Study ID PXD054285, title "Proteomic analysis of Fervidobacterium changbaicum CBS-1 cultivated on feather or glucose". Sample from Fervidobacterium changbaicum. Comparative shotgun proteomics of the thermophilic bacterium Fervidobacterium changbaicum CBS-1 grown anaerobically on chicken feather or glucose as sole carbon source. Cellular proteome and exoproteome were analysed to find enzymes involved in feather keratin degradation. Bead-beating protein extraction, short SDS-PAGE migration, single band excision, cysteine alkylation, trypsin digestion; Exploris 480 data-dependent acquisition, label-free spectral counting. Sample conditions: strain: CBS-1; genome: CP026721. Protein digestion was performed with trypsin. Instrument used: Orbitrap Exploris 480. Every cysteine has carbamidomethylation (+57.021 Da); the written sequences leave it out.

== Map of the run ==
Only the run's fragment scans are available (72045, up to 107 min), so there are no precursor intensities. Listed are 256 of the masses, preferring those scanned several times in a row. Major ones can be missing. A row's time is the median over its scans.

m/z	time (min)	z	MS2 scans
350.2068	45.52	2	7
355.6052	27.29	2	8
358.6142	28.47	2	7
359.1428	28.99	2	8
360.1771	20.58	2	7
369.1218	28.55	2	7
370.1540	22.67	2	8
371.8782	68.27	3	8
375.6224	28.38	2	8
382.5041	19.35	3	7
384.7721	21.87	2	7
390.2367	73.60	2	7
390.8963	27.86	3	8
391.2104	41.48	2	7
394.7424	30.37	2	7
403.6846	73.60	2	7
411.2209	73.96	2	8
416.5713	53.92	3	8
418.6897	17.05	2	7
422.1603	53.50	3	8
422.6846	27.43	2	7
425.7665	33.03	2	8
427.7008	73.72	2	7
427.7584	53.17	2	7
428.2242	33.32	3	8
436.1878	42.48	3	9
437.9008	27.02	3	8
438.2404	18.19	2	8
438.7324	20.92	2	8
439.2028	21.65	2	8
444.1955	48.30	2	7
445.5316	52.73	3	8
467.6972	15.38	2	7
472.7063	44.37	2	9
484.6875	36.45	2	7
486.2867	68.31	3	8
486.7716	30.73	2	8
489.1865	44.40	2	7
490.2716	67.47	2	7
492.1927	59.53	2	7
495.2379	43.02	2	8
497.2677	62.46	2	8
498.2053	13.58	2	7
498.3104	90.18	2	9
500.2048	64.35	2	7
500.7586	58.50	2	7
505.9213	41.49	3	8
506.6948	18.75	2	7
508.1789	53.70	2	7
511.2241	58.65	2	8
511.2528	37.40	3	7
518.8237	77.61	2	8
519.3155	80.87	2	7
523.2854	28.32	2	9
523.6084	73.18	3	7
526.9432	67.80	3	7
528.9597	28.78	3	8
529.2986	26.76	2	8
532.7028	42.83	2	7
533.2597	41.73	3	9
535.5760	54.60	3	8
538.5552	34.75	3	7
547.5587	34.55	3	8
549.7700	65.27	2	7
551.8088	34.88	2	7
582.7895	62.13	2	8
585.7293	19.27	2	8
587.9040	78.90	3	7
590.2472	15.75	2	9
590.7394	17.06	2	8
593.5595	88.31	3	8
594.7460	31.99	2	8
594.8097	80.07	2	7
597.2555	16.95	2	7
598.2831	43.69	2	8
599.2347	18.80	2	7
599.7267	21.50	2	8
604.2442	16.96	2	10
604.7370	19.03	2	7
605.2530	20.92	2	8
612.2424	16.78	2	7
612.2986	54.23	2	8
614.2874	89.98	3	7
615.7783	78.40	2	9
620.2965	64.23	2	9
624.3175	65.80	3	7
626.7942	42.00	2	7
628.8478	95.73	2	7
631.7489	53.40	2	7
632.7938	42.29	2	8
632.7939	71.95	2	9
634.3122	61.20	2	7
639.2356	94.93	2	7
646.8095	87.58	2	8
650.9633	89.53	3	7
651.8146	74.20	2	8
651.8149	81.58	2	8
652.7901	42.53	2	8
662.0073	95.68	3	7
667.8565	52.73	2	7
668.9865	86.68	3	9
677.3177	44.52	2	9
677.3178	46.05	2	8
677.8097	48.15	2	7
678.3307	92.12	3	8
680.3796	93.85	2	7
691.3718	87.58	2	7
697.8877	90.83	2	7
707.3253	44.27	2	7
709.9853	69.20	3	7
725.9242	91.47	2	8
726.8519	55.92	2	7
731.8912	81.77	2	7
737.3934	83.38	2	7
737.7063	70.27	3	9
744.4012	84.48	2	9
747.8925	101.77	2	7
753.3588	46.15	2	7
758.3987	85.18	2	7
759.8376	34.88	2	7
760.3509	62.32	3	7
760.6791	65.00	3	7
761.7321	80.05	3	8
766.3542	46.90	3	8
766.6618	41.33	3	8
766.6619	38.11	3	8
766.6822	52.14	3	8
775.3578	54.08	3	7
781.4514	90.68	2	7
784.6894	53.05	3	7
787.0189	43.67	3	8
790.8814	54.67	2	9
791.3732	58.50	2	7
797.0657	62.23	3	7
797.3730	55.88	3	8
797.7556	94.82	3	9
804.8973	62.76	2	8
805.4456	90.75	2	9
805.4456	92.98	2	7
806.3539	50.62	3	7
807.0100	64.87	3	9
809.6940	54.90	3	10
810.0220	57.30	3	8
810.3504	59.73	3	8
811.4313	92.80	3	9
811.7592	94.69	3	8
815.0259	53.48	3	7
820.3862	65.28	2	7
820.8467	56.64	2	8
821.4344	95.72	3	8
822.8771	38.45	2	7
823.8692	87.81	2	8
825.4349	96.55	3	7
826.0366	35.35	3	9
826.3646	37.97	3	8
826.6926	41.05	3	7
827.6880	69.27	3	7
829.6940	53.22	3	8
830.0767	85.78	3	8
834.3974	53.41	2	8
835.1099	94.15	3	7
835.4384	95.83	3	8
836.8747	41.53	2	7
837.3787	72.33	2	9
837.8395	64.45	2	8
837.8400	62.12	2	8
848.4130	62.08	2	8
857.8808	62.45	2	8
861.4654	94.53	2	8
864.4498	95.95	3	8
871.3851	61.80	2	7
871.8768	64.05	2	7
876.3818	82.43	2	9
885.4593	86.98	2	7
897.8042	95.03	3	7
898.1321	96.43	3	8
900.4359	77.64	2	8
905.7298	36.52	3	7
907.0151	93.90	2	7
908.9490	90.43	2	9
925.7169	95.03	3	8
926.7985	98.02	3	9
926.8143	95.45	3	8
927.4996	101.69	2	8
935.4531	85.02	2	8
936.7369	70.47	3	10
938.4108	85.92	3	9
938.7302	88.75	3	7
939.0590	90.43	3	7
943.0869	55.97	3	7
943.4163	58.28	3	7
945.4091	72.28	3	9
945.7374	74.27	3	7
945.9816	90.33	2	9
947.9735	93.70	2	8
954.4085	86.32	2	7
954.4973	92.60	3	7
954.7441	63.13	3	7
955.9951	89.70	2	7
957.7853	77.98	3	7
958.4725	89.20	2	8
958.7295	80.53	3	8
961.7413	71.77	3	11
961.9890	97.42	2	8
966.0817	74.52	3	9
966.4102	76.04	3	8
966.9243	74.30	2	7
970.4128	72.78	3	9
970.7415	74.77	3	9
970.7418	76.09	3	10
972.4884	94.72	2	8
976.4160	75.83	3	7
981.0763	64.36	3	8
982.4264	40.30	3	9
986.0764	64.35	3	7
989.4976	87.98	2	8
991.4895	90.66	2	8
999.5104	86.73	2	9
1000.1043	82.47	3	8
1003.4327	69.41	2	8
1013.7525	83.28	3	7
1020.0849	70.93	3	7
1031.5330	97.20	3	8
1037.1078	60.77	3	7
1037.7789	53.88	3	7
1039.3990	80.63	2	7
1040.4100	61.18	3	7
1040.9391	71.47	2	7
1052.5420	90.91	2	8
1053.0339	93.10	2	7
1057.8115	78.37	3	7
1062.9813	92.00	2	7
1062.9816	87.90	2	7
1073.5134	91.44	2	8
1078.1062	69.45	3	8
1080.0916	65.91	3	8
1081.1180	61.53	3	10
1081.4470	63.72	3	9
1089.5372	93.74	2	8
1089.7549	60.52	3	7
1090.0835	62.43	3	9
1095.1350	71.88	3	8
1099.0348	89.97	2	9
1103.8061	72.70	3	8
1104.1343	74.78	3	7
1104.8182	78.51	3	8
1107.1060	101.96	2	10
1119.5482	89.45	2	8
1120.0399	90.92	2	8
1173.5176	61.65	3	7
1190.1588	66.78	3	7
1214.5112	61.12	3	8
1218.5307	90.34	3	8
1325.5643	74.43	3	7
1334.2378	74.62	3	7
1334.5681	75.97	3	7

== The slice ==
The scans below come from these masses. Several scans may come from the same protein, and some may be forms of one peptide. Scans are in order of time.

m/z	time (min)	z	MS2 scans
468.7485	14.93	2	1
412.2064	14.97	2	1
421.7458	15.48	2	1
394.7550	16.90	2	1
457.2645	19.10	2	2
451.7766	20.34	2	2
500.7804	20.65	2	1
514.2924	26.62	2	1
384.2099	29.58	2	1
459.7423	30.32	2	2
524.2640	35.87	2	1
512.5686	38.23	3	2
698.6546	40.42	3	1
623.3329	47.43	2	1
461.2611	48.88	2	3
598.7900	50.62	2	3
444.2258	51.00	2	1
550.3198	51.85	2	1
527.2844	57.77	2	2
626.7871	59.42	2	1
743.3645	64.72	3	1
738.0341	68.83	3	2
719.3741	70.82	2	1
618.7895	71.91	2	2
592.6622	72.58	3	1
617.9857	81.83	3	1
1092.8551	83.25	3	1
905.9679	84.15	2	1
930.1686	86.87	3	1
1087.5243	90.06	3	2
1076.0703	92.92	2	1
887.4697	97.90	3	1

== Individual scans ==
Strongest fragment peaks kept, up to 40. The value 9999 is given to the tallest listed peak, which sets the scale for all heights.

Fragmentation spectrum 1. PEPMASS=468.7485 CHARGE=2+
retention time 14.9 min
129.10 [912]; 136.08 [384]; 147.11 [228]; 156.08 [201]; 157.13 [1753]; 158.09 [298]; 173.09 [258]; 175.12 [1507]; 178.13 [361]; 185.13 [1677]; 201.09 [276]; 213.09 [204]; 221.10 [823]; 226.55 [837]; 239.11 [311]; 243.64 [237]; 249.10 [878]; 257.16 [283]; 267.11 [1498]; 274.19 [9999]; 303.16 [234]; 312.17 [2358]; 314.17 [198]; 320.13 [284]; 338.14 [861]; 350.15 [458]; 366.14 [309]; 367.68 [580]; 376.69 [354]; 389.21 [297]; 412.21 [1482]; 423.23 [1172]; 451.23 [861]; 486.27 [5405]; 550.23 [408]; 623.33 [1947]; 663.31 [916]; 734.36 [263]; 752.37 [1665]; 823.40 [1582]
Peak identities: 274.19 -> y2, 486.27 -> y4, 312.17 -> y5++, 623.33 -> y5, 157.13 -> a2, 185.13 -> b2, 752.37 -> y6, 823.40 -> y7, 175.12 -> y1, 267.11 -> int. EH, 412.21 -> y7++, 423.23 -> a4, 663.31 -> b6, 249.10 -> int. EH-H2O, 451.23 -> b4, 338.14 -> int. AEH, 367.68 -> y6-H2O++, 350.15 -> int. HPD, 376.69 -> y6++, 239.11 -> int. EH-CO, 158.09 -> y1-NH3, 389.21 -> y3, 320.13 -> int. AEH-H2O, 257.16 -> y2-NH3, 201.09 -> int. AE, 734.36 -> y6-H2O, 173.09 -> int. AE-CO, 243.64 -> y4++, 303.16 -> y5-H2O++, 213.09 -> int. PD, 314.17 -> b3
Putative peptide: IAEHPDVR - 0.99

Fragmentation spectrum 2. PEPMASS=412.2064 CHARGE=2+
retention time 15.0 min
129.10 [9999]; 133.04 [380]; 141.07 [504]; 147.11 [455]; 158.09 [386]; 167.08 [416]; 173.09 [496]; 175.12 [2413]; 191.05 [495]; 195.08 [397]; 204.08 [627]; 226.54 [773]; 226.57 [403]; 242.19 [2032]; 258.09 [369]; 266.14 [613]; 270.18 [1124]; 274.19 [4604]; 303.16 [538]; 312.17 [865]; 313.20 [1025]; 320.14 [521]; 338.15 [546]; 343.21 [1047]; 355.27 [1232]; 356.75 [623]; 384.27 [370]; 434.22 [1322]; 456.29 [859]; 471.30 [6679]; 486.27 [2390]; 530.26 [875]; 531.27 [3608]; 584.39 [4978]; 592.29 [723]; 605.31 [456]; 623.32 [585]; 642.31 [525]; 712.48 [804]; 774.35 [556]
Against scan 1, this peptide measures about 113.08 Da lighter. Shared peaks include scan 1's y1, y2, y4, y5 and y5++. Moved by the same mass: scan 1's b4 to 338.15 (b3 here).
Peak identities: 274.19 -> y2, 175.12 -> y1, 486.27 -> y4, 312.17 -> y5++, 623.32 -> y5, 338.15 -> b3, 303.16 -> y5-H2O++, 320.14 -> b3-H2O, 173.09 -> a2, 605.31 -> y5-H2O, 158.09 -> y1-NH3
Putative peptide: AEHPDVR - 0.90

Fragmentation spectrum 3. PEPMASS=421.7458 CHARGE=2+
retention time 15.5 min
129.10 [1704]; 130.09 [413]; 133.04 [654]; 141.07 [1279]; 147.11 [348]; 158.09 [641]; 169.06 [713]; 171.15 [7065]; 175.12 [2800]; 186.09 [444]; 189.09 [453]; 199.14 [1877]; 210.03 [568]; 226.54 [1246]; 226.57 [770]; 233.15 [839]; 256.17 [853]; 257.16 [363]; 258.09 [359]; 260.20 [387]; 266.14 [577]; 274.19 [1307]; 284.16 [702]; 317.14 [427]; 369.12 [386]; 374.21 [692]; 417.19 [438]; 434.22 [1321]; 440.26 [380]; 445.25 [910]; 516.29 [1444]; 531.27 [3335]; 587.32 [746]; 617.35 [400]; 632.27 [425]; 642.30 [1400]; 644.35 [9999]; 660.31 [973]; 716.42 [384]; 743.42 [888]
Peak identities: 644.35 -> y8, 171.15 -> a2, 175.12 -> y1, 199.14 -> b2, 516.29 -> y6, 445.25 -> y5, 743.42 -> y9, 256.17 -> b3, 587.32 -> y7, 374.21 -> y4, 158.09 -> y1-NH3
Putative peptide: VVGAAAAGAR - 0.99

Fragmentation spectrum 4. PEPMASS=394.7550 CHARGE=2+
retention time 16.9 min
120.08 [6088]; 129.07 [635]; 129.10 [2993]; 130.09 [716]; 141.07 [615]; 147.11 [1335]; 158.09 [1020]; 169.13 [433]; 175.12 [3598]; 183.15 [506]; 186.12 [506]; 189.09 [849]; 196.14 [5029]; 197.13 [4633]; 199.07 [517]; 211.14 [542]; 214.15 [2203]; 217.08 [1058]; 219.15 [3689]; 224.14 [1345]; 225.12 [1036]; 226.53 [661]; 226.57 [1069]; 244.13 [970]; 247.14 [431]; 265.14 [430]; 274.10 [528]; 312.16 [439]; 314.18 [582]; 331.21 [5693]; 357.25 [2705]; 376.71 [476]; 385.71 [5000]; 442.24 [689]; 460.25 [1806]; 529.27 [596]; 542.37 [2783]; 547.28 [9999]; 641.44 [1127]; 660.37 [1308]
Peak identities: 120.08 -> immonium F, 219.15 -> a2, 129.10 -> y1-H2O, 542.37 -> y5, 357.25 -> y3, 147.11 -> y1, 641.44 -> y6, 130.09 -> y1-NH3, 247.14 -> b2
Putative peptide: FVGKPIK - 0.55 or none of these - 0.45

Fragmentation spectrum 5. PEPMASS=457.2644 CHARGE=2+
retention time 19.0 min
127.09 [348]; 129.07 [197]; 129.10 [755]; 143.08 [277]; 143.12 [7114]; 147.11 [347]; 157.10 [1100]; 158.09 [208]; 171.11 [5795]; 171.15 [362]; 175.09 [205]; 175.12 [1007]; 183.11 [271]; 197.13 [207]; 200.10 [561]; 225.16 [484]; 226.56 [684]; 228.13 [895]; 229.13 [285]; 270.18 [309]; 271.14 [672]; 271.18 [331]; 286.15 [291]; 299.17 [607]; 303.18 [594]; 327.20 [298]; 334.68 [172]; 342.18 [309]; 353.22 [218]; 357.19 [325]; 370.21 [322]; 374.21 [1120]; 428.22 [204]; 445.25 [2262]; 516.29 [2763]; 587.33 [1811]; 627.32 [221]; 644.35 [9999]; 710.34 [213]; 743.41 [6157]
Relative to scan 3, the neutral mass is about 71.04 Da heavier. Shared peaks include scan 3's y1, y4, y5, y6, y7, y8 and y9. Moved by the same mass: that scan's b2 to 270.18 (b3 here), b3 to 327.20 (b4 here).
Peak identities: 644.35 -> y8, 143.12 -> a2, 743.41 -> y9, 171.11 -> b2, 516.29 -> y6, 445.25 -> y5, 587.33 -> y7, 374.21 -> y4, 157.10 -> int. VG, 175.12 -> y1, 228.13 -> int. VGA, 129.10 -> int. VG-CO, 271.14 -> int. GAAA, 299.17 -> int. VGAA, 303.18 -> y3, 200.10 -> int. GAA, 357.19 -> y4-NH3, 270.18 -> b3, 327.20 -> b4, 286.15 -> y3-NH3, 229.13 -> y2-NH3, 143.08 -> int. AA, 627.32 -> y8-NH3, 158.09 -> y1-NH3, 428.22 -> y5-NH3, 129.07 -> int. GA
Putative peptide: AVVGAAAAGAR - 0.99

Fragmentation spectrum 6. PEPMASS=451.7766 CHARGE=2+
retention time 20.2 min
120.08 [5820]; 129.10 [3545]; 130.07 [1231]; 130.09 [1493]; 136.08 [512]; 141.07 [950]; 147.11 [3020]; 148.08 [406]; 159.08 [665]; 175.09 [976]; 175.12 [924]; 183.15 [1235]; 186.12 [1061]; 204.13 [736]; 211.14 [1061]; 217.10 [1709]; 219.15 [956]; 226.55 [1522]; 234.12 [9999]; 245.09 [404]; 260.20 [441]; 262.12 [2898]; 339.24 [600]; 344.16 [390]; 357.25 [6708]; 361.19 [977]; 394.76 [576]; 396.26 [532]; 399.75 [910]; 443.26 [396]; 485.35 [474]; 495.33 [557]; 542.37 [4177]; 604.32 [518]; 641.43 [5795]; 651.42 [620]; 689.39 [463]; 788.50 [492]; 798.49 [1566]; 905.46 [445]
Peak identities: 234.12 -> a2, 357.25 -> y3, 120.08 -> immonium F, 641.43 -> y6, 542.37 -> y5, 129.10 -> y1-H2O, 147.11 -> y1, 262.12 -> b2, 130.09 -> y1-NH3, 183.15 -> int. PI-CO, 186.12 -> int. GK, 211.14 -> int. PI, 361.19 -> b3, 339.24 -> y3-H2O, 394.76 -> y7++, 396.26 -> int. GKPI, 788.50 -> y7, 485.35 -> y4, 260.20 -> y2, 245.09 -> b2-NH3, 443.26 -> precursor-NH3++, 344.16 -> b3-NH3
Putative peptide: NFVGKPIK - 0.99

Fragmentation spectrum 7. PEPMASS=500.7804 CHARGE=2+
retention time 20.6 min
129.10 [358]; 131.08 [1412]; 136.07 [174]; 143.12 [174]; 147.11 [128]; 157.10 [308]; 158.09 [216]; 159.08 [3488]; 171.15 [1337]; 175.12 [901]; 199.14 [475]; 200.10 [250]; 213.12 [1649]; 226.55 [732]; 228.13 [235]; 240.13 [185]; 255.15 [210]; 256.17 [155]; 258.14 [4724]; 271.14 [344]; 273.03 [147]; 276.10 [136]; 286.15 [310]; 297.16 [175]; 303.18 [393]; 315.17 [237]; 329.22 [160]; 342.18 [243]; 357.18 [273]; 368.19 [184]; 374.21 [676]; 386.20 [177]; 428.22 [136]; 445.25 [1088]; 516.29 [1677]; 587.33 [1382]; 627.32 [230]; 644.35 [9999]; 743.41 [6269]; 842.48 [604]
Relative to scan 5, this peptide measures about 87.03 Da heavier. Recurring here: scan 5's y1, y3, y4, y5, y6, y7, y8 and y9. Shifted by that mass: scan 5's b2 to 258.14 (b3 here).
Peak identities: 644.35 -> y8, 743.41 -> y9, 258.14 -> b3, 159.08 -> b2, 516.29 -> y6, 131.08 -> a2, 587.33 -> y7, 171.15 -> int. VV-CO, 445.25 -> y5, 175.12 -> y1, 374.21 -> y4, 842.48 -> y10, 199.14 -> int. VV, 303.18 -> y3, 129.10 -> int. VG-CO, 271.14 -> int. GAAA, 286.15 -> y3-NH3, 157.10 -> int. VG, 357.18 -> y4-NH3, 200.10 -> int. GAA, 228.13 -> int. VGA, 627.32 -> y8-NH3, 158.09 -> y1-NH3, 240.13 -> b3-H2O, 256.17 -> int. VVG, 428.22 -> y5-NH3
Putative peptide: SAVVGAAAAGAR - 0.99

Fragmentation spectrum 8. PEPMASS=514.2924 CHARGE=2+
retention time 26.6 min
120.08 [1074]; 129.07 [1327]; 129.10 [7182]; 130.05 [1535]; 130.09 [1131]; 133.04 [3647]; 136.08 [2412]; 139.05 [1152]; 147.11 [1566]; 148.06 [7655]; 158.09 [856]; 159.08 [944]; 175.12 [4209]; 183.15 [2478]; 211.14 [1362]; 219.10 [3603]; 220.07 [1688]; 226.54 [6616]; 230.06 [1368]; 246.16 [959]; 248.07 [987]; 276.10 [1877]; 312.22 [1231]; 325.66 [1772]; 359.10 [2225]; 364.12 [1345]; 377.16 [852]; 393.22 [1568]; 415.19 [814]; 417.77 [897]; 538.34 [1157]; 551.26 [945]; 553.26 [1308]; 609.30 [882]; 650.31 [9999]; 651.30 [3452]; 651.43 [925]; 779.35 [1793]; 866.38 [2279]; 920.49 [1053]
Peak identities: 148.06 -> y1, 219.10 -> y2, 183.15 -> a2, 130.05 -> y1-H2O, 211.14 -> b2, 538.34 -> b5, 377.16 -> y4
Putative peptide: PLKQAITGAE - 0.99

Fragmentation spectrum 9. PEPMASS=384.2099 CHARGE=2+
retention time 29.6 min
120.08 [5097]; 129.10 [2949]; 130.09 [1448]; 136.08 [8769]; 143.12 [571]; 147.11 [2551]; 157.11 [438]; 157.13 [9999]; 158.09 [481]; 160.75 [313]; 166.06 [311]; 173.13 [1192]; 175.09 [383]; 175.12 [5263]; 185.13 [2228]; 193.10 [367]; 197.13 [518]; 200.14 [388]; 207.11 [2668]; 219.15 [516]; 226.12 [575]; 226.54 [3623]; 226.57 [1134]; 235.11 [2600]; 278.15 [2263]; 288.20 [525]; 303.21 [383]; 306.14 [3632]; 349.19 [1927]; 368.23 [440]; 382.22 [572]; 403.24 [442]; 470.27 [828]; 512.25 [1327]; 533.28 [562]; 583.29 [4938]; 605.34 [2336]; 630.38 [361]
Peak identities: 157.13 -> a2, 136.08 -> immonium Y, 583.29 -> y5, 306.14 -> int. AYA, 129.10 -> y1-H2O, 207.11 -> int. AY-CO, 235.11 -> int. AY, 147.11 -> y1, 278.15 -> y2, 185.13 -> b2, 349.19 -> y3, 130.09 -> y1-NH3, 512.25 -> y4
Putative peptide: AIAYAMK - 0.99

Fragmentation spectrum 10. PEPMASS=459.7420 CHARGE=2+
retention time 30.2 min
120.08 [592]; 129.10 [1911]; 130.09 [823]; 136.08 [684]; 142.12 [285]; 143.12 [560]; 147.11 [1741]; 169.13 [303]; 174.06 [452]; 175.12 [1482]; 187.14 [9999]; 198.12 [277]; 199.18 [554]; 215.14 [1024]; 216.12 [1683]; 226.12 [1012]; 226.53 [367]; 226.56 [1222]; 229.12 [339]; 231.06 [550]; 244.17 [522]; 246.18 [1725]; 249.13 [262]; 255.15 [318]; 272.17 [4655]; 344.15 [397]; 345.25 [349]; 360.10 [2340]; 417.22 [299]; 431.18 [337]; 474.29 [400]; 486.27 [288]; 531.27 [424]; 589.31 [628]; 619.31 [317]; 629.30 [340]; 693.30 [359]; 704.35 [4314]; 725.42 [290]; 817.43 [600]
Peak identities: 187.14 -> a2, 704.35 -> y6, 360.10 -> int. DDE, 129.10 -> y1-H2O, 147.11 -> y1, 246.18 -> y2, 215.14 -> b2, 130.09 -> y1-NH3, 589.31 -> y5, 817.43 -> y7, 231.06 -> int. DD, 474.29 -> y4, 344.15 -> int. LDD, 345.25 -> y3, 229.12 -> int. LD
Putative peptide: TLDDEVVK - 0.99

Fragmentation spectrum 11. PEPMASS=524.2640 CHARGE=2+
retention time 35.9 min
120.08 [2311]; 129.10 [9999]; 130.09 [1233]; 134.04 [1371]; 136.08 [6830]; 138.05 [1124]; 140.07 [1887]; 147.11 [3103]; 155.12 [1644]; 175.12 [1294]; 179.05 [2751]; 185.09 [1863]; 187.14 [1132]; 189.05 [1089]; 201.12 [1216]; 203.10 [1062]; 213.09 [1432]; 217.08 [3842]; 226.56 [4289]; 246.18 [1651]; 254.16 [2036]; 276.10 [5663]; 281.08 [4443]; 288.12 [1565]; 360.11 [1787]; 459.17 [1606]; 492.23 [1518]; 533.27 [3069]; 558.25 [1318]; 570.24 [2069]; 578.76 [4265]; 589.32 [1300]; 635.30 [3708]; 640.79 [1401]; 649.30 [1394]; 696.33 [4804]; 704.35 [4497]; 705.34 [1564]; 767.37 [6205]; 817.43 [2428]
Compared with scan 10, this peptide measures about 129.04 Da heavier. Shared peaks include that scan's y1, y2, y5, y6 and y7.
Peak identities: 129.10 -> y1-H2O, 704.35 -> y6, 147.11 -> y1, 817.43 -> y7, 246.18 -> y2, 213.09 -> b2-H2O, 589.32 -> y5, 130.09 -> y1-NH3, 203.10 -> a2
Putative peptide: ETLDDEVVK - 0.99

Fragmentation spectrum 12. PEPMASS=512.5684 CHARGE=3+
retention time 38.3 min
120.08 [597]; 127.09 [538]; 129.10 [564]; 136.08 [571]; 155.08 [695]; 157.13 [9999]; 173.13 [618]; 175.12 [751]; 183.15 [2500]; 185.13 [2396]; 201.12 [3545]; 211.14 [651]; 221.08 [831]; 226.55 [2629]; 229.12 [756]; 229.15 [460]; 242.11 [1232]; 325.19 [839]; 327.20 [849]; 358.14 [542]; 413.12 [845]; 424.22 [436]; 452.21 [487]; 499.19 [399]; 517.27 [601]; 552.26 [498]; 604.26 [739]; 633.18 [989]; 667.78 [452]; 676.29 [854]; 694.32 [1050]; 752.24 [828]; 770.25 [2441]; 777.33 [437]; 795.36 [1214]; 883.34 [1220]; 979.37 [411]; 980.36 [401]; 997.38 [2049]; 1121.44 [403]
Peak identities: 157.13 -> a2, 201.12 -> int. LS, 183.15 -> int. PI-CO, 770.25 -> y6, 185.13 -> b2, 997.38 -> y8, 242.11 -> int. SGP, 883.34 -> y7, 676.29 -> y12++, 413.12 -> int. HCD, 325.19 -> int. PIN, 221.08 -> y2, 752.24 -> y6-H2O, 604.26 -> y10++, 155.08 -> int. GP, 211.14 -> int. PI, 173.13 -> int. LS-CO, 358.14 -> y3, 127.09 -> int. GP-CO, 979.37 -> y8-H2O, 980.36 -> y8-NH3, 499.19 -> y8++
Putative peptide: ALSGPINIHCDHSD - 0.99

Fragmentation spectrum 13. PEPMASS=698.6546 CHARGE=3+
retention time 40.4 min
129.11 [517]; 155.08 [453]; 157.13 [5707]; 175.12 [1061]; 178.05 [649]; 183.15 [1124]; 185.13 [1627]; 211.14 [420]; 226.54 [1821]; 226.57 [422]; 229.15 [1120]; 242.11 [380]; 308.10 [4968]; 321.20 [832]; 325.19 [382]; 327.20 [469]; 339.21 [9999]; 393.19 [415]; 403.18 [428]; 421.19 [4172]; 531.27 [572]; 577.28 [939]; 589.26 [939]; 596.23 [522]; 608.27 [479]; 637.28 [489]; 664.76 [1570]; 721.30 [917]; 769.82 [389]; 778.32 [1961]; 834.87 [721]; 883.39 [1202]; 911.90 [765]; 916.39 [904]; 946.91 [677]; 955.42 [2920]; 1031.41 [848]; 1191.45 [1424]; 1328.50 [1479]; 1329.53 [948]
Compared with scan 12, the neutral mass is about 558.26 Da heavier. Shared peaks include scan 12's b2. Moved by the same mass, divided by the ion's charge: that scan's y3 to 916.39 (y8 here), y6 to 1328.50 (y11 here), y8++ to 778.32 (y13++ here), y10++ to 883.39 (y15++ here), y12++ to 955.42 (y17++ here).
Peak identities: 157.13 -> a2, 955.42 -> y17++, 778.32 -> y13++, 185.13 -> b2, 664.76 -> y11++, 1328.50 -> y11, 1191.45 -> y10, 883.39 -> y15++, 183.15 -> int. PI-CO, 175.12 -> y1, 577.28 -> y5, 721.30 -> y12++, 916.39 -> y8, 1031.41 -> y9, 911.90 -> y16++, 834.87 -> y14++, 946.91 -> y17-NH3++, 596.23 -> y10++, 129.11 -> immonium R, 637.28 -> y17+++, 608.27 -> y16+++, 155.08 -> int. GP, 211.14 -> int. PI, 769.82 -> y13-NH3++, 325.19 -> int. PIN, 242.11 -> int. SGP
Putative peptide: ALSGPINIHCDHSDAMAER - 0.99

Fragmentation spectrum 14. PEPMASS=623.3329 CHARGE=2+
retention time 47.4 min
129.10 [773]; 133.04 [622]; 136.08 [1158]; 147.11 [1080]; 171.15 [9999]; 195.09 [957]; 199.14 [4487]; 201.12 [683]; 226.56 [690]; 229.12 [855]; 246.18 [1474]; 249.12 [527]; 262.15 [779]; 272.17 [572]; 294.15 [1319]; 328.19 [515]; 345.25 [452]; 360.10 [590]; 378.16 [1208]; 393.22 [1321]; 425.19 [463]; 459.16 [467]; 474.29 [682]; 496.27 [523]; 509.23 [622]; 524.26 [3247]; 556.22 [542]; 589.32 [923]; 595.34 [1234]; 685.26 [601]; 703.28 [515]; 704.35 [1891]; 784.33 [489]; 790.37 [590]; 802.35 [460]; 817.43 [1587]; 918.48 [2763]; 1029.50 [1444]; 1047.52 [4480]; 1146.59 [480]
Against scan 11, this peptide measures about 198.14 Da heavier. The peaks in common include scan 11's y1, y2, y5, y6 and y7.
Peak identities: 171.15 -> a2, 199.14 -> b2, 1047.52 -> y9, 524.26 -> y9++, 918.48 -> y8, 704.35 -> y6, 817.43 -> y7, 246.18 -> y2, 1029.50 -> y9-H2O, 147.11 -> y1, 589.32 -> y5, 229.12 -> int. VE, 129.10 -> y1-H2O, 201.12 -> int. VE-CO, 474.29 -> y4, 360.10 -> int. DDE, 328.19 -> b3, 1146.59 -> y10, 345.25 -> y3
Putative peptide: VVETLDDEVVK - 0.99

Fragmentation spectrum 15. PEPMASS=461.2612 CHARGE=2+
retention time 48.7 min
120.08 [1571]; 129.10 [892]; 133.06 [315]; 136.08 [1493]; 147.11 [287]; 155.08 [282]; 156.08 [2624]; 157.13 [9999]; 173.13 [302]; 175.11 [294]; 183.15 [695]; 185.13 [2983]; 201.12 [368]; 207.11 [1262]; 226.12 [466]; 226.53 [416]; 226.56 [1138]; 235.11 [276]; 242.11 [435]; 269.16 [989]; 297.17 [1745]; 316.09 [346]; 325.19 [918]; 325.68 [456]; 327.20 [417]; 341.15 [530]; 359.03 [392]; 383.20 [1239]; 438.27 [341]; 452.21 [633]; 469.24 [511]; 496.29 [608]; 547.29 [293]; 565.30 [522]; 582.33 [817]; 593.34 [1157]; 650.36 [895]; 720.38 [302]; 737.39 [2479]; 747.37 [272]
Relative to scan 12, the neutral mass is about 614.18 Da lighter. Recurring here: that scan's b2. Moved by the same mass, divided by the ion's charge: scan 12's y6 to 156.08 (y1 here), y7 to 269.16 (y2 here), y8 to 383.20 (y3 here), y10++ to 297.17 (y5++ here).
Peak identities: 157.13 -> a2, 185.13 -> b2, 156.08 -> y1, 737.39 -> y7, 297.17 -> y5++, 383.20 -> y3, 593.34 -> y5, 269.16 -> y2, 325.19 -> int. PIN, 650.36 -> y6, 496.29 -> y4, 325.68 -> y6++, 242.11 -> int. SGP, 201.12 -> int. LS, 438.27 -> int. PINI, 173.13 -> int. LS-CO, 155.08 -> int. GP
Putative peptide: ALSGPINIH - 0.99

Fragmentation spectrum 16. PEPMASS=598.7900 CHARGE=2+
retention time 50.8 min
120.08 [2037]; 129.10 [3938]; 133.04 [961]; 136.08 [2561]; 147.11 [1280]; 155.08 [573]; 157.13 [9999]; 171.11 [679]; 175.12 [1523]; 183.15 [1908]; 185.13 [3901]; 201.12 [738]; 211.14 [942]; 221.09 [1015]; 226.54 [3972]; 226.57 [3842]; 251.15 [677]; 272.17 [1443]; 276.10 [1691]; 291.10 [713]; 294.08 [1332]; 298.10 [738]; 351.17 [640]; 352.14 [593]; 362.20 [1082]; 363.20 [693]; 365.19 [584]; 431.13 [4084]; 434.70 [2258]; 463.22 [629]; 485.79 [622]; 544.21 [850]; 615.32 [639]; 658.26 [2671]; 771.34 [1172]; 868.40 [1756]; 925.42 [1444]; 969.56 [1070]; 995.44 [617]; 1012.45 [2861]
Against scan 15, this peptide measures about 275.06 Da heavier. Shared peaks include scan 15's b2. Shifted by that mass: that scan's y1 to 431.13 (y3 here), y2 to 544.21 (y4 here), y3 to 658.26 (y5 here), y4 to 771.34 (y6 here), y5 to 868.40 (y7 here).
Peak identities: 157.13 -> a2, 431.13 -> y3, 185.13 -> b2, 1012.45 -> y9, 658.26 -> y5, 434.70 -> y7++, 183.15 -> int. PI-CO, 868.40 -> y7, 925.42 -> y8, 294.08 -> y2, 771.34 -> y6, 133.04 -> immonium C(cam), 211.14 -> int. PI, 544.21 -> y4, 201.12 -> int. LS, 298.10 -> int. HC, 251.15 -> int. IH, 463.22 -> y8++, 995.44 -> y9-NH3, 365.19 -> int. NIH, 155.08 -> int. GP
Putative peptide: ALSGPINIHCD - 0.99

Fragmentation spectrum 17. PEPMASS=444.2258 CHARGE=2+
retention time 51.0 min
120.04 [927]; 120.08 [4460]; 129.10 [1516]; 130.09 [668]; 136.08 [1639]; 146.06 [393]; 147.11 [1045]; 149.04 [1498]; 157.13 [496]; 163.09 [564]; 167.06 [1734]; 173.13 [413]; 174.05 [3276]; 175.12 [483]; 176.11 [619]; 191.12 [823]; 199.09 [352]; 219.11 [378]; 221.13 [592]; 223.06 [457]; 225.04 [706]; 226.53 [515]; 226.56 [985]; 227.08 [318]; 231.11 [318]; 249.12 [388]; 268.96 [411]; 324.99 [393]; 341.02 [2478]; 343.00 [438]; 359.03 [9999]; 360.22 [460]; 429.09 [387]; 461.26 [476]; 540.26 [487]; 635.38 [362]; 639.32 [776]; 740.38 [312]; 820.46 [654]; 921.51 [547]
Peak identities: 120.08 -> immonium F, 136.08 -> immonium Y, 639.32 -> y5, 221.13 -> a2, 540.26 -> y4, 175.12 -> y1, 249.12 -> b2, 231.11 -> b2-H2O, 740.38 -> y6
Putative peptide: FTVMAYR - 0.65 or none of these - 0.35

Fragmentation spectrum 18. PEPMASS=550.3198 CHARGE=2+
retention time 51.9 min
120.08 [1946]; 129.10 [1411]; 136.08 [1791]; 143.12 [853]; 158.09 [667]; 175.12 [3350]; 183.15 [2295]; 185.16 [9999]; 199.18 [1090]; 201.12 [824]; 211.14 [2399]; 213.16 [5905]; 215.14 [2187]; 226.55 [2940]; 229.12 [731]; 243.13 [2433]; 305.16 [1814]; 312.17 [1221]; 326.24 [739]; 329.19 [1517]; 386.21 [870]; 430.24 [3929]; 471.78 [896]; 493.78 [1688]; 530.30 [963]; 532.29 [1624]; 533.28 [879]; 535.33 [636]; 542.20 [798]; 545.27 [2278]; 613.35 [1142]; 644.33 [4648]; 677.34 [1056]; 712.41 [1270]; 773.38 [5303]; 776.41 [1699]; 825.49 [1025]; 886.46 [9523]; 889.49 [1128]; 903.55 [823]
Peak identities: 175.12 -> y1, 211.14 -> b2, 183.15 -> a2, 776.41 -> y7, 493.78 -> y9++, 712.41 -> y7-CH4SO, 889.49 -> y8, 677.34 -> y6, 825.49 -> y8-CH4SO, 530.30 -> y5, 158.09 -> y1-NH3
Putative peptide: LPIVM[+15.9949]AVANR - 0.99

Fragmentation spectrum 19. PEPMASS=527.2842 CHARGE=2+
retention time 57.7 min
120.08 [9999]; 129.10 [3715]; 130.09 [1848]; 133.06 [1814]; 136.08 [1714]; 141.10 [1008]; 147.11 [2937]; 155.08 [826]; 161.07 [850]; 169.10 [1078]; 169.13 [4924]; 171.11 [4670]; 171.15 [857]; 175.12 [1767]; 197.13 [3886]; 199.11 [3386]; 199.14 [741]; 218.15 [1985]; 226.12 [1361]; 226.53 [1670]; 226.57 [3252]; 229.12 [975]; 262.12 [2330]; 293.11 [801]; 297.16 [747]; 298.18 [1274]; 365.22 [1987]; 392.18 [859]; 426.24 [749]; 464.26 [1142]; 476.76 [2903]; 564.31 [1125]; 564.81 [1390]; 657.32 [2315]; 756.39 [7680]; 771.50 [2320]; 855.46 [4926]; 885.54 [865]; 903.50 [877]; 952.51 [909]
Peak identities: 120.08 -> immonium F, 756.39 -> y6, 855.46 -> y7, 169.13 -> int. PV-CO, 171.11 -> a2, 197.13 -> int. PV, 129.10 -> y1-H2O, 199.11 -> b2, 147.11 -> y1, 476.76 -> y8++, 657.32 -> y5, 365.22 -> y3, 218.15 -> y2, 130.09 -> y1-NH3, 136.08 -> immonium Y, 298.18 -> b3, 229.12 -> int. VE, 952.51 -> y8, 392.18 -> int. VEY, 171.15 -> int. VV-CO, 293.11 -> int. EY, 199.14 -> int. VV
Putative peptide: TPVVEYFAK - 0.99

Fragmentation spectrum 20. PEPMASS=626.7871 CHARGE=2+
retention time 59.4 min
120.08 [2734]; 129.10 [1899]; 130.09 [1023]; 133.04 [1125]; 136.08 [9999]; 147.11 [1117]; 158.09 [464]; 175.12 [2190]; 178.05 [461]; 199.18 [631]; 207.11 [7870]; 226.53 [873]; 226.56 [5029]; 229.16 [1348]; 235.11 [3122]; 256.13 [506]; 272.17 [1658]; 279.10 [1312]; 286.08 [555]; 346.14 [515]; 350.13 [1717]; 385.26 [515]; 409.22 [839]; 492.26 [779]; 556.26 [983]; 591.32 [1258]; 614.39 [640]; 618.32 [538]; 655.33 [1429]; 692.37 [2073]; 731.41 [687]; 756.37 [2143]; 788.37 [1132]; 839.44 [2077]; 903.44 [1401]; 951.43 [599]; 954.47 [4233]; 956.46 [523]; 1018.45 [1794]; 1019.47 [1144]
Peak identities: 136.08 -> immonium Y, 207.11 -> a2, 954.47 -> y8-CH4SO, 235.11 -> b2, 120.08 -> immonium F, 175.12 -> y1, 756.37 -> y6, 839.44 -> y7-CH4SO, 692.37 -> y6-CH4SO, 1018.45 -> y8, 350.13 -> b3, 655.33 -> y5, 903.44 -> y7, 279.10 -> int. YD, 591.32 -> y5-CH4SO, 556.26 -> y4, 409.22 -> y3, 492.26 -> y4-CH4SO, 158.09 -> y1-NH3
Putative peptide: AYDFTVM[+15.9949]AYR - 0.99

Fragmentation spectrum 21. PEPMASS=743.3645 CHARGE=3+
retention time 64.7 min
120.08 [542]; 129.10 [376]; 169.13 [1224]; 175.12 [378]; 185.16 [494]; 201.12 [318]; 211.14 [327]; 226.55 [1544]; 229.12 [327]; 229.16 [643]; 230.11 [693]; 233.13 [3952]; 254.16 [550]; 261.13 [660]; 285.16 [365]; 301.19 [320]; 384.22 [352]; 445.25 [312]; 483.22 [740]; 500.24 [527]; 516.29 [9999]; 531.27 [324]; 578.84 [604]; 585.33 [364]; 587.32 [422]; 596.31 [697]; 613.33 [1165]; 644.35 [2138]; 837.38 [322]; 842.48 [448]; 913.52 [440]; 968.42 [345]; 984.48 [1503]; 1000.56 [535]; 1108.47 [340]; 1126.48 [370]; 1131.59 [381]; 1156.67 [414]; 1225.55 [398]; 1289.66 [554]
Against scan 7, the neutral mass is about 1227.53 Da heavier. The peaks in common include that scan's y1, y5, y6, y7, y8 and y10.
Peak identities: 516.29 -> y6, 233.13 -> a2, 644.35 -> y8, 984.48 -> y21++, 261.13 -> b2, 1289.66 -> y15, 1000.56 -> y12, 842.48 -> y10, 913.52 -> y11, 587.32 -> y7, 1131.59 -> y13, 175.12 -> y1, 285.16 -> int. AAAA, 211.14 -> int. IP, 229.12 -> int. VE, 201.12 -> int. VE-CO, 445.25 -> y5
Putative peptide: M[+15.9949]IPVESEHSAMSAVVGAAAAGAR - 0.99

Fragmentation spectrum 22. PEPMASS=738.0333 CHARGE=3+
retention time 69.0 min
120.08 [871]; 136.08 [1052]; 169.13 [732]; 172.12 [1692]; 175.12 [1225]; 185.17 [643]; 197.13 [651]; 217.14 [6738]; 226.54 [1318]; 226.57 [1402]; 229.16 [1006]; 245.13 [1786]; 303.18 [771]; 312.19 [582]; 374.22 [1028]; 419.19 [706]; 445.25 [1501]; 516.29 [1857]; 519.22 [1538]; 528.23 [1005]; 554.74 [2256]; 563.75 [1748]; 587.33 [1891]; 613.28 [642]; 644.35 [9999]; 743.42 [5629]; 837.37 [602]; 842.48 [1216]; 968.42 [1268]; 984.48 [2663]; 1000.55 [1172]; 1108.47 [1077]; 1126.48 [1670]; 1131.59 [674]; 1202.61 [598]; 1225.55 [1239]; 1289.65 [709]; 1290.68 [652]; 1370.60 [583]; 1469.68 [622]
Compared with scan 21, this peptide measures about 15.99 Da lighter. Recurring here: that scan's y6, y7, y8, y10, y12, y13, y15 and y21++. Moved by the same mass: that scan's b2 to 245.13.
Peak identities: 644.35 -> y8, 217.14 -> a2, 743.42 -> y9, 984.48 -> y21++, 587.33 -> y7, 516.29 -> y6, 245.13 -> b2, 445.25 -> y5, 175.12 -> y1, 842.48 -> y10, 1000.55 -> y12, 374.22 -> y4, 303.18 -> y3, 169.13 -> int. PV-CO, 1289.65 -> y15, 1131.59 -> y13, 197.13 -> int. PV, 1469.68 -> b14, 1370.60 -> b13
Putative peptide: MIPVESEHSAMSAVVGAAAAGAR - 0.99

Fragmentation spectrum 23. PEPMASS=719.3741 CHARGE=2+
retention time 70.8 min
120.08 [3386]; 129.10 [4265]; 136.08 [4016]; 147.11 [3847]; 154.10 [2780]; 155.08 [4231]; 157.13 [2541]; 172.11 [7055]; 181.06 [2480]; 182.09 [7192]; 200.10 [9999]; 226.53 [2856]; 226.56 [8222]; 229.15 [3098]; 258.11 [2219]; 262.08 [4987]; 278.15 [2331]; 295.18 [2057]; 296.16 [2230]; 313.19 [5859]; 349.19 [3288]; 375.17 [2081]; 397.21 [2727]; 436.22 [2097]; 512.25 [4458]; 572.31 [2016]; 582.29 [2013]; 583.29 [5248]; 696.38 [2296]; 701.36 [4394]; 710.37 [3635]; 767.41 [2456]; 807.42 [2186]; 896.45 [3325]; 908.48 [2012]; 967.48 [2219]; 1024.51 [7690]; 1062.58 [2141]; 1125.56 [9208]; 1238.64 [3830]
Relative to scan 9, this peptide measures about 670.33 Da heavier. Recurring here: that scan's y1, y2, y3, y4 and y5.
Peak identities: 200.10 -> b2, 1125.56 -> y11, 1024.51 -> y10, 182.09 -> b2-H2O, 172.11 -> a2, 313.19 -> b3, 583.29 -> y5, 512.25 -> y4, 129.10 -> y1-H2O, 136.08 -> immonium Y, 147.11 -> y1, 1238.64 -> y12, 710.37 -> precursor-H2O++, 896.45 -> y8, 349.19 -> y3, 397.21 -> b4-NH3, 767.41 -> y7, 278.15 -> y2, 696.38 -> y6, 296.16 -> b3-NH3, 258.11 -> int. GAE, 967.48 -> y9, 295.18 -> b3-H2O, 908.48 -> b10-H2O
Putative peptide: QAITGAEAIAYAMK - 0.99

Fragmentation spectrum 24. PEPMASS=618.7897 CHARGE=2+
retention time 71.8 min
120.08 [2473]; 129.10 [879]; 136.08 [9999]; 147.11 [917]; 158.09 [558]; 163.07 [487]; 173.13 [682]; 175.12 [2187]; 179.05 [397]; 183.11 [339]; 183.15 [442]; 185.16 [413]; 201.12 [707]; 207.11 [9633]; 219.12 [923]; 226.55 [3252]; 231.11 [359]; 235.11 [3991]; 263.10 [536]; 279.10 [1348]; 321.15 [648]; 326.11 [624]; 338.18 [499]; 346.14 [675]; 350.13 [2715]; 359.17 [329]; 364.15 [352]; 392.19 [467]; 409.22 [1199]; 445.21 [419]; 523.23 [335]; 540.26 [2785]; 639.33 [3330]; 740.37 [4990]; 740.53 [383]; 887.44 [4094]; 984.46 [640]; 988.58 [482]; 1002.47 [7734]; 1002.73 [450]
Against scan 20, this peptide measures about 15.99 Da lighter. The peaks in common include that scan's b2, b3, y1 and y3. Moved by the same mass: that scan's y4 to 540.26, y5 to 639.33, y6 to 740.37, y7 to 887.44, y8 to 1002.47.
Peak identities: 136.08 -> immonium Y, 207.11 -> a2, 1002.47 -> y8, 740.37 -> y6, 887.44 -> y7, 235.11 -> b2, 639.33 -> y5, 540.26 -> y4, 350.13 -> b3, 120.08 -> immonium F, 175.12 -> y1, 279.10 -> int. YD, 409.22 -> y3, 201.12 -> int. TV, 173.13 -> int. TV-CO, 346.14 -> int. DFT-H2O, 321.15 -> y2-NH3, 984.46 -> y8-H2O, 158.09 -> y1-NH3, 263.10 -> int. DF, 338.18 -> y2, 392.19 -> y3-NH3, 231.11 -> int. VM, 364.15 -> int. DFT, 183.11 -> int. TV-H2O, 523.23 -> y4-NH3
Putative peptide: AYDFTVMAYR - 0.99

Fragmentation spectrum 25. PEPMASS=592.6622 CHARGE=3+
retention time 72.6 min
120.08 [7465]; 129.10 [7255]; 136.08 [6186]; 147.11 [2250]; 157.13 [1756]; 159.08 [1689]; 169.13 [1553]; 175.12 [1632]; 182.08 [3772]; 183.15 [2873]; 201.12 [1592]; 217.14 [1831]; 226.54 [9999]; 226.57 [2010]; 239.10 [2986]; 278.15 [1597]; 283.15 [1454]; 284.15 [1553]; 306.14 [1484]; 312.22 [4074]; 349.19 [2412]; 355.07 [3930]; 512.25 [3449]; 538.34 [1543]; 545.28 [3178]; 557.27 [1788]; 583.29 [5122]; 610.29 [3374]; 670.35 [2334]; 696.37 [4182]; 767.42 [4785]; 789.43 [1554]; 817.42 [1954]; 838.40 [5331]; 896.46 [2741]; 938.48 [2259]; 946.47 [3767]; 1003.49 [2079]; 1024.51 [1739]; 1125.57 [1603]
Compared with scan 23, the neutral mass is about 338.23 Da heavier. The peaks in common include scan 23's y3, y4, y5, y6, y7, y8, y10 and y11. Moved by the same mass: scan 23's b2 to 538.34 (b5 here).
Peak identities: 129.10 -> y1-H2O, 136.08 -> immonium Y, 583.29 -> y5, 767.42 -> y7, 696.37 -> y6, 512.25 -> y4, 183.15 -> a2, 896.46 -> y8, 349.19 -> y3, 147.11 -> y1, 1024.51 -> y10, 1125.57 -> y11, 278.15 -> y2, 538.34 -> b5, 306.14 -> int. AYA
Putative peptide: PLKQAITGAEAIAYAMK - 0.99

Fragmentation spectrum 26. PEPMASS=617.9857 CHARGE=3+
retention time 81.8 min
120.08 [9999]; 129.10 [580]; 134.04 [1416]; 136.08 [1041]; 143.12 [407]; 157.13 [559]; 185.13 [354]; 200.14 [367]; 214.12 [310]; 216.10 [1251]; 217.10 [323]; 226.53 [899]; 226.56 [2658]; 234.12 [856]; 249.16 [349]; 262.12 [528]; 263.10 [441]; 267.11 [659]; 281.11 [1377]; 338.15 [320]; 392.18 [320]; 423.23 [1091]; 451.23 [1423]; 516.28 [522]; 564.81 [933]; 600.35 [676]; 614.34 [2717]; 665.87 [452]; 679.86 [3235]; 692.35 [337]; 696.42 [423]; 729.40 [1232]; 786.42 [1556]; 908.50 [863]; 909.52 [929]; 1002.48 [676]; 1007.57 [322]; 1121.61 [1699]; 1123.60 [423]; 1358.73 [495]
Peak identities: 120.08 -> immonium F, 679.86 -> b12++, 614.34 -> b11++, 786.42 -> b14++, 451.23 -> b4, 134.04 -> y1, 281.11 -> y2, 729.40 -> b13++, 423.23 -> a4, 564.81 -> b10++, 234.12 -> int. NF-CO, 267.11 -> int. EH, 157.13 -> a2, 262.12 -> int. NF, 516.28 -> b9++, 1358.73 -> b12, 263.10 -> y2-H2O, 185.13 -> b2, 338.15 -> int. AEH, 214.12 -> int. VN
Putative peptide: IAEHPDVRLPVMVNFD - 0.99

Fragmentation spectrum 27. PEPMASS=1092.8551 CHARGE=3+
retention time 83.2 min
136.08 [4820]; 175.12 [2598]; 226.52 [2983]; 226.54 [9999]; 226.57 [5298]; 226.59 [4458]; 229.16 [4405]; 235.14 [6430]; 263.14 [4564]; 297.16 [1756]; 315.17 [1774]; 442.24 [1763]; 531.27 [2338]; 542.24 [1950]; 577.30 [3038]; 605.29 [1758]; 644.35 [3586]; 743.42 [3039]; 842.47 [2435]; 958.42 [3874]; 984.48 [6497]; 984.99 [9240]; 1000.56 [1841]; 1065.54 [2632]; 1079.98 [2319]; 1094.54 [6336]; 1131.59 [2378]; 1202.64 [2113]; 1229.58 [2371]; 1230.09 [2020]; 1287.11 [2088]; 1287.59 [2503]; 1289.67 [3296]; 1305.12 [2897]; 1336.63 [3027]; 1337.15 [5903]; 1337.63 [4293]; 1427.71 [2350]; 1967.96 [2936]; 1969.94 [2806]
Against scan 21, this peptide measures about 1048.47 Da heavier. The peaks in common include that scan's y1, y8, y10, y12, y13, y15 and y21++.
Peak identities: 984.48 -> y21++, 235.14 -> a2, 136.08 -> immonium Y, 263.14 -> b2, 644.35 -> y8, 1289.67 -> y15, 743.42 -> y9, 577.30 -> a6, 1336.63 -> y27++, 1967.96 -> y21, 175.12 -> y1, 842.47 -> y10, 1131.59 -> y13, 1229.58 -> y25++, 1202.64 -> y14, 1287.11 -> y26++, 542.24 -> int. PVESE, 1000.56 -> y12, 605.29 -> b6
Putative peptide: YVADGVVDTEM[+15.9949]IPVESEHSAMSAVVGAAAAGAR - 0.90

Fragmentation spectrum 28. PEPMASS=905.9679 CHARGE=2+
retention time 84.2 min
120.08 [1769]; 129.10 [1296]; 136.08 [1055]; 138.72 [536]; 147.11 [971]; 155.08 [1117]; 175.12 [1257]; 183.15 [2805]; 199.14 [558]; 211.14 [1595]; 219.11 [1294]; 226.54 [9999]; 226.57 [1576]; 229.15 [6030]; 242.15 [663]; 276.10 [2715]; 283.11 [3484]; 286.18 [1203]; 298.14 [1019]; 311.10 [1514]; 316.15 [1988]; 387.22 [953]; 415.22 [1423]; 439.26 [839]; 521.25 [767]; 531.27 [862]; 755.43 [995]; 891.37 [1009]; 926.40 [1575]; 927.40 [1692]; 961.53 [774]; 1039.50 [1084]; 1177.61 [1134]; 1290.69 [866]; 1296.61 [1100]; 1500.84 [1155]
Peak identities: 229.15 -> y2, 283.11 -> a2, 211.14 -> y2-H2O, 311.10 -> b2, 286.18 -> y3, 1500.84 -> y14, 1177.61 -> y11, 136.08 -> immonium Y, 1290.69 -> y12, 439.26 -> int. PLLD, 961.53 -> y9, 521.25 -> b4
Putative peptide: M[+15.9949]YPLLDTSKPVTYGPL - 0.90

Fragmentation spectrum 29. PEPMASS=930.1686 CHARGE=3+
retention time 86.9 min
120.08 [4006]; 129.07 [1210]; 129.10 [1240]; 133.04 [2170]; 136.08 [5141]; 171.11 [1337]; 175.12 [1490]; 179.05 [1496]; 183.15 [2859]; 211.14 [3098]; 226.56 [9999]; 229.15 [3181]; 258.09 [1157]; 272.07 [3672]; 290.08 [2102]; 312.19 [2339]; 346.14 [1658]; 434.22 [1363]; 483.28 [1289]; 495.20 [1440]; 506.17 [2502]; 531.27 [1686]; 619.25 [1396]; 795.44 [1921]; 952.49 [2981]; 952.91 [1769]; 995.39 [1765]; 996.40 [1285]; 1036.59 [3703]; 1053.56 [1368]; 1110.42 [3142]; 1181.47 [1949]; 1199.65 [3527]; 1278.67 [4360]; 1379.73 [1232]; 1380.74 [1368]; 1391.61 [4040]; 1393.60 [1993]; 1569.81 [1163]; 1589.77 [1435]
Peak identities: 136.08 -> immonium Y, 1278.67 -> y11, 120.08 -> b2-H2O++, 1036.59 -> b10, 1199.65 -> b11, 312.19 -> int. PIT, 795.44 -> b7, 1053.56 -> y9, 1380.74 -> y12 iso1, 483.28 -> b9++, 129.10 -> y1-H2O, 1379.73 -> y12
Putative peptide: KQINPDVVAAYPITPQTPVVEYFAK - 0.90

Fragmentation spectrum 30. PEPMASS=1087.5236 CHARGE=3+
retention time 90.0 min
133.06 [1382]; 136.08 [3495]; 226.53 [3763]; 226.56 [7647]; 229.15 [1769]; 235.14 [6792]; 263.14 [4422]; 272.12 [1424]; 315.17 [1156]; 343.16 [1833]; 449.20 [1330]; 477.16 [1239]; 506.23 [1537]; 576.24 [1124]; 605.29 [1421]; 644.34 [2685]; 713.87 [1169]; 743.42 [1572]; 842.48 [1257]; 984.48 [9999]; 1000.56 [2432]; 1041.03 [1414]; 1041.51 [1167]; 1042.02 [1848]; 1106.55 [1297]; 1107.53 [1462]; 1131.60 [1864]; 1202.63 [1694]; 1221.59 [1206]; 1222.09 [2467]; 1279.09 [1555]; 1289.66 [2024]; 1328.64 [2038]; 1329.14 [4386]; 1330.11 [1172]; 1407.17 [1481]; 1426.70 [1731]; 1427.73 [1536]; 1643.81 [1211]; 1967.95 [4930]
Compared with scan 27, this peptide measures about 15.99 Da lighter. The peaks in common include scan 27's y9, y10, y12, y13, y14, y15, y21 and y21++. Shifted by that mass, divided by the ion's charge: scan 27's y25++ to 1221.59, y26++ to 1279.09, y27++ to 1328.64.
Peak identities: 984.48 -> y21++, 235.14 -> a2, 1967.95 -> y21, 263.14 -> b2, 1329.14 -> y27++ iso1, 136.08 -> immonium Y, 644.34 -> y8, 1222.09 -> y25++ iso1, 1000.56 -> y12, 1328.64 -> y27++, 1289.66 -> y15, 1131.60 -> y13, 343.16 -> int. VADG, 1426.70 -> y16, 1202.63 -> y14, 743.42 -> y9, 1279.09 -> y26++, 506.23 -> b5, 272.12 -> int. DGV, 605.29 -> b6, 1041.03 -> y22++, 449.20 -> b4, 1106.55 -> y23++, 842.48 -> y10, 477.16 -> int. DTEM, 1221.59 -> y25++, 713.87 -> y16++
Putative peptide: YVADGVVDTEMIPVESEHSAMSAVVGAAAAGAR - 0.99

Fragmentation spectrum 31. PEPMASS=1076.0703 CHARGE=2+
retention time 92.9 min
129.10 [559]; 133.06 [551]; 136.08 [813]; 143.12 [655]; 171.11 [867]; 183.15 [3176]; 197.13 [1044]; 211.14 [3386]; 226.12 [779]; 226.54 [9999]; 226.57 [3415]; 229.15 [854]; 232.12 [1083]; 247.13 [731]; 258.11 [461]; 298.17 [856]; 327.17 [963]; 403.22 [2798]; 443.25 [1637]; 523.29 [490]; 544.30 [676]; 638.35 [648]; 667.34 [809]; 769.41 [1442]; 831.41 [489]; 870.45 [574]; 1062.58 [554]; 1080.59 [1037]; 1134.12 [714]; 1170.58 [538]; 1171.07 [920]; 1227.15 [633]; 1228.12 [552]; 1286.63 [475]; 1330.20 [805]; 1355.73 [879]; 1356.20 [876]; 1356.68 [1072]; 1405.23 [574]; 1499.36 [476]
Peak identities: 443.25 -> y4, 769.41 -> y7, 1080.59 -> y10, 136.08 -> immonium Y, 667.34 -> b6, 247.13 -> y2, 544.30 -> y5, 870.45 -> y8, 1062.58 -> y10-H2O
Putative peptide: QINPDVVAAYPITPQTPVVE - 0.85 or IQNPDVVAAYPITPQTPVVE - 0.05
These differ by one swap of neighbours.

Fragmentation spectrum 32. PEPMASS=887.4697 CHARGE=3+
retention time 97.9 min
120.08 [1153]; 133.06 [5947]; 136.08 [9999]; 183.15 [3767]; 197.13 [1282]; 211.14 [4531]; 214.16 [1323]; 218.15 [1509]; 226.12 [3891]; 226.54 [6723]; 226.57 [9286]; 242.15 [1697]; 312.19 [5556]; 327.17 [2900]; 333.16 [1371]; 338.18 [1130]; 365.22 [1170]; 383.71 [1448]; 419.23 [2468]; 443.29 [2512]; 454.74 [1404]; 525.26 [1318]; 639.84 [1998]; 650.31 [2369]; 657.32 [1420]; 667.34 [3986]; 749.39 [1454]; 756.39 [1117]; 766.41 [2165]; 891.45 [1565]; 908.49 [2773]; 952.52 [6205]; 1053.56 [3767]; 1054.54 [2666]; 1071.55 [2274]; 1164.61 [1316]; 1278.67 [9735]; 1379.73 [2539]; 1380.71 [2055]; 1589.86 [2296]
Compared with scan 29, the neutral mass is about 128.10 Da lighter. Shared peaks include scan 29's y9, y11 and y12. Moved by the same mass: scan 29's b7 to 667.34 (b6 here), b10 to 908.49 (b9 here), b11 to 1071.55 (b10 here).
Peak identities: 136.08 -> immonium Y, 1278.67 -> y11, 952.52 -> y8, 312.19 -> int. PIT, 211.14 -> int. PI, 667.34 -> b6, 226.12 -> int. PQ, 183.15 -> int. PI-CO, 1053.56 -> y9, 327.17 -> int. TPQ, 908.49 -> b9, 1379.73 -> y12, 419.23 -> y7-H2O++, 650.31 -> b6-NH3, 1589.86 -> y14, 1071.55 -> b10, 766.41 -> b7, 639.84 -> y11++, 242.15 -> b2, 891.45 -> b9-NH3, 218.15 -> y2, 749.39 -> b7-NH3, 657.32 -> y5, 214.16 -> a2, 1164.61 -> y10-NH3, 197.13 -> int. PV, 365.22 -> y3, 120.08 -> immonium F, 338.18 -> b3-H2O, 756.39 -> y6
Putative peptide: QINPDVVAAYPITPQTPVVEYFAK - 0.99

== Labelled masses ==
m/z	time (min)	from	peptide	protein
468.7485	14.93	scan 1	IAEHPDVR	porA
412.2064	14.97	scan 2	AEHPDVR	porA
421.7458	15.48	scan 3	VVGAAAAGAR	porA
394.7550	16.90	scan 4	FVGKPIK (uncertain)	porA, if the peptide is right
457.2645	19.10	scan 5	AVVGAAAAGAR	porA
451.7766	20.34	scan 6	NFVGKPIK	porA
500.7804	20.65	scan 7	SAVVGAAAAGAR	porA
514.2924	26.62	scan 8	PLKQAITGAE	porA
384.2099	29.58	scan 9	AIAYAMK	porA
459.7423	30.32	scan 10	TLDDEVVK	porA
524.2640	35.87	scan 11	ETLDDEVVK	porA
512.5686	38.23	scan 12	ALSGPINIHCDHSD	porA
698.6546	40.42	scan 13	ALSGPINIHCDHSDAMAER	porA
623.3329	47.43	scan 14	VVETLDDEVVK	porA
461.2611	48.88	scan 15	ALSGPINIH	porA
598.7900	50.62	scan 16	ALSGPINIHCD	porA
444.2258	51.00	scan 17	FTVMAYR (uncertain)	porA, if the peptide is right
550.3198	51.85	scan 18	LPIVM[+15.9949]AVANR	porA
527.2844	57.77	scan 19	TPVVEYFAK	porA
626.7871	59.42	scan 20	AYDFTVM[+15.9949]AYR	porA
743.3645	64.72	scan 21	M[+15.9949]IPVESEHSAMSAVVGAAAAGAR	porA
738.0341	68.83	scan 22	MIPVESEHSAMSAVVGAAAAGAR	porA
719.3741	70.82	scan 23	QAITGAEAIAYAMK	porA
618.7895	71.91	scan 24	AYDFTVMAYR	porA
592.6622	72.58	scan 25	PLKQAITGAEAIAYAMK	porA
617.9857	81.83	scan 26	IAEHPDVRLPVMVNFD	porA
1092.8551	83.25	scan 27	YVADGVVDTEM[+15.9949]IPVESEHSAMSAVVGAAAAGAR	porA
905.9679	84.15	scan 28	M[+15.9949]YPLLDTSKPVTYGPL	porA
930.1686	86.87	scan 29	KQINPDVVAAYPITPQTPVVEYFAK	porA
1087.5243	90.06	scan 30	YVADGVVDTEMIPVESEHSAMSAVVGAAAAGAR	porA
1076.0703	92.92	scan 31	QINPDVVAAYPITPQTPVVE	porA
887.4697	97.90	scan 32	QINPDVVAAYPITPQTPVVEYFAK	porA

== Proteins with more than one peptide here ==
- Scans 1, 2, 3, 5, 6, 7, 8, 9, 10, 11, 12, 13, 14, 15, 16, 18, 19, 20, 21, 22, 23, 24, 25, 26, 27, 28, 29, 30, 31 and 32: 27 peptides of Pyruvate synthase subunit PorA (porA, A0ABX5QS07). These scans cover residues 2-75, 100-128, 143-168 and 178-212 of its 389 residues. Scans 4 and 17 may belong here too.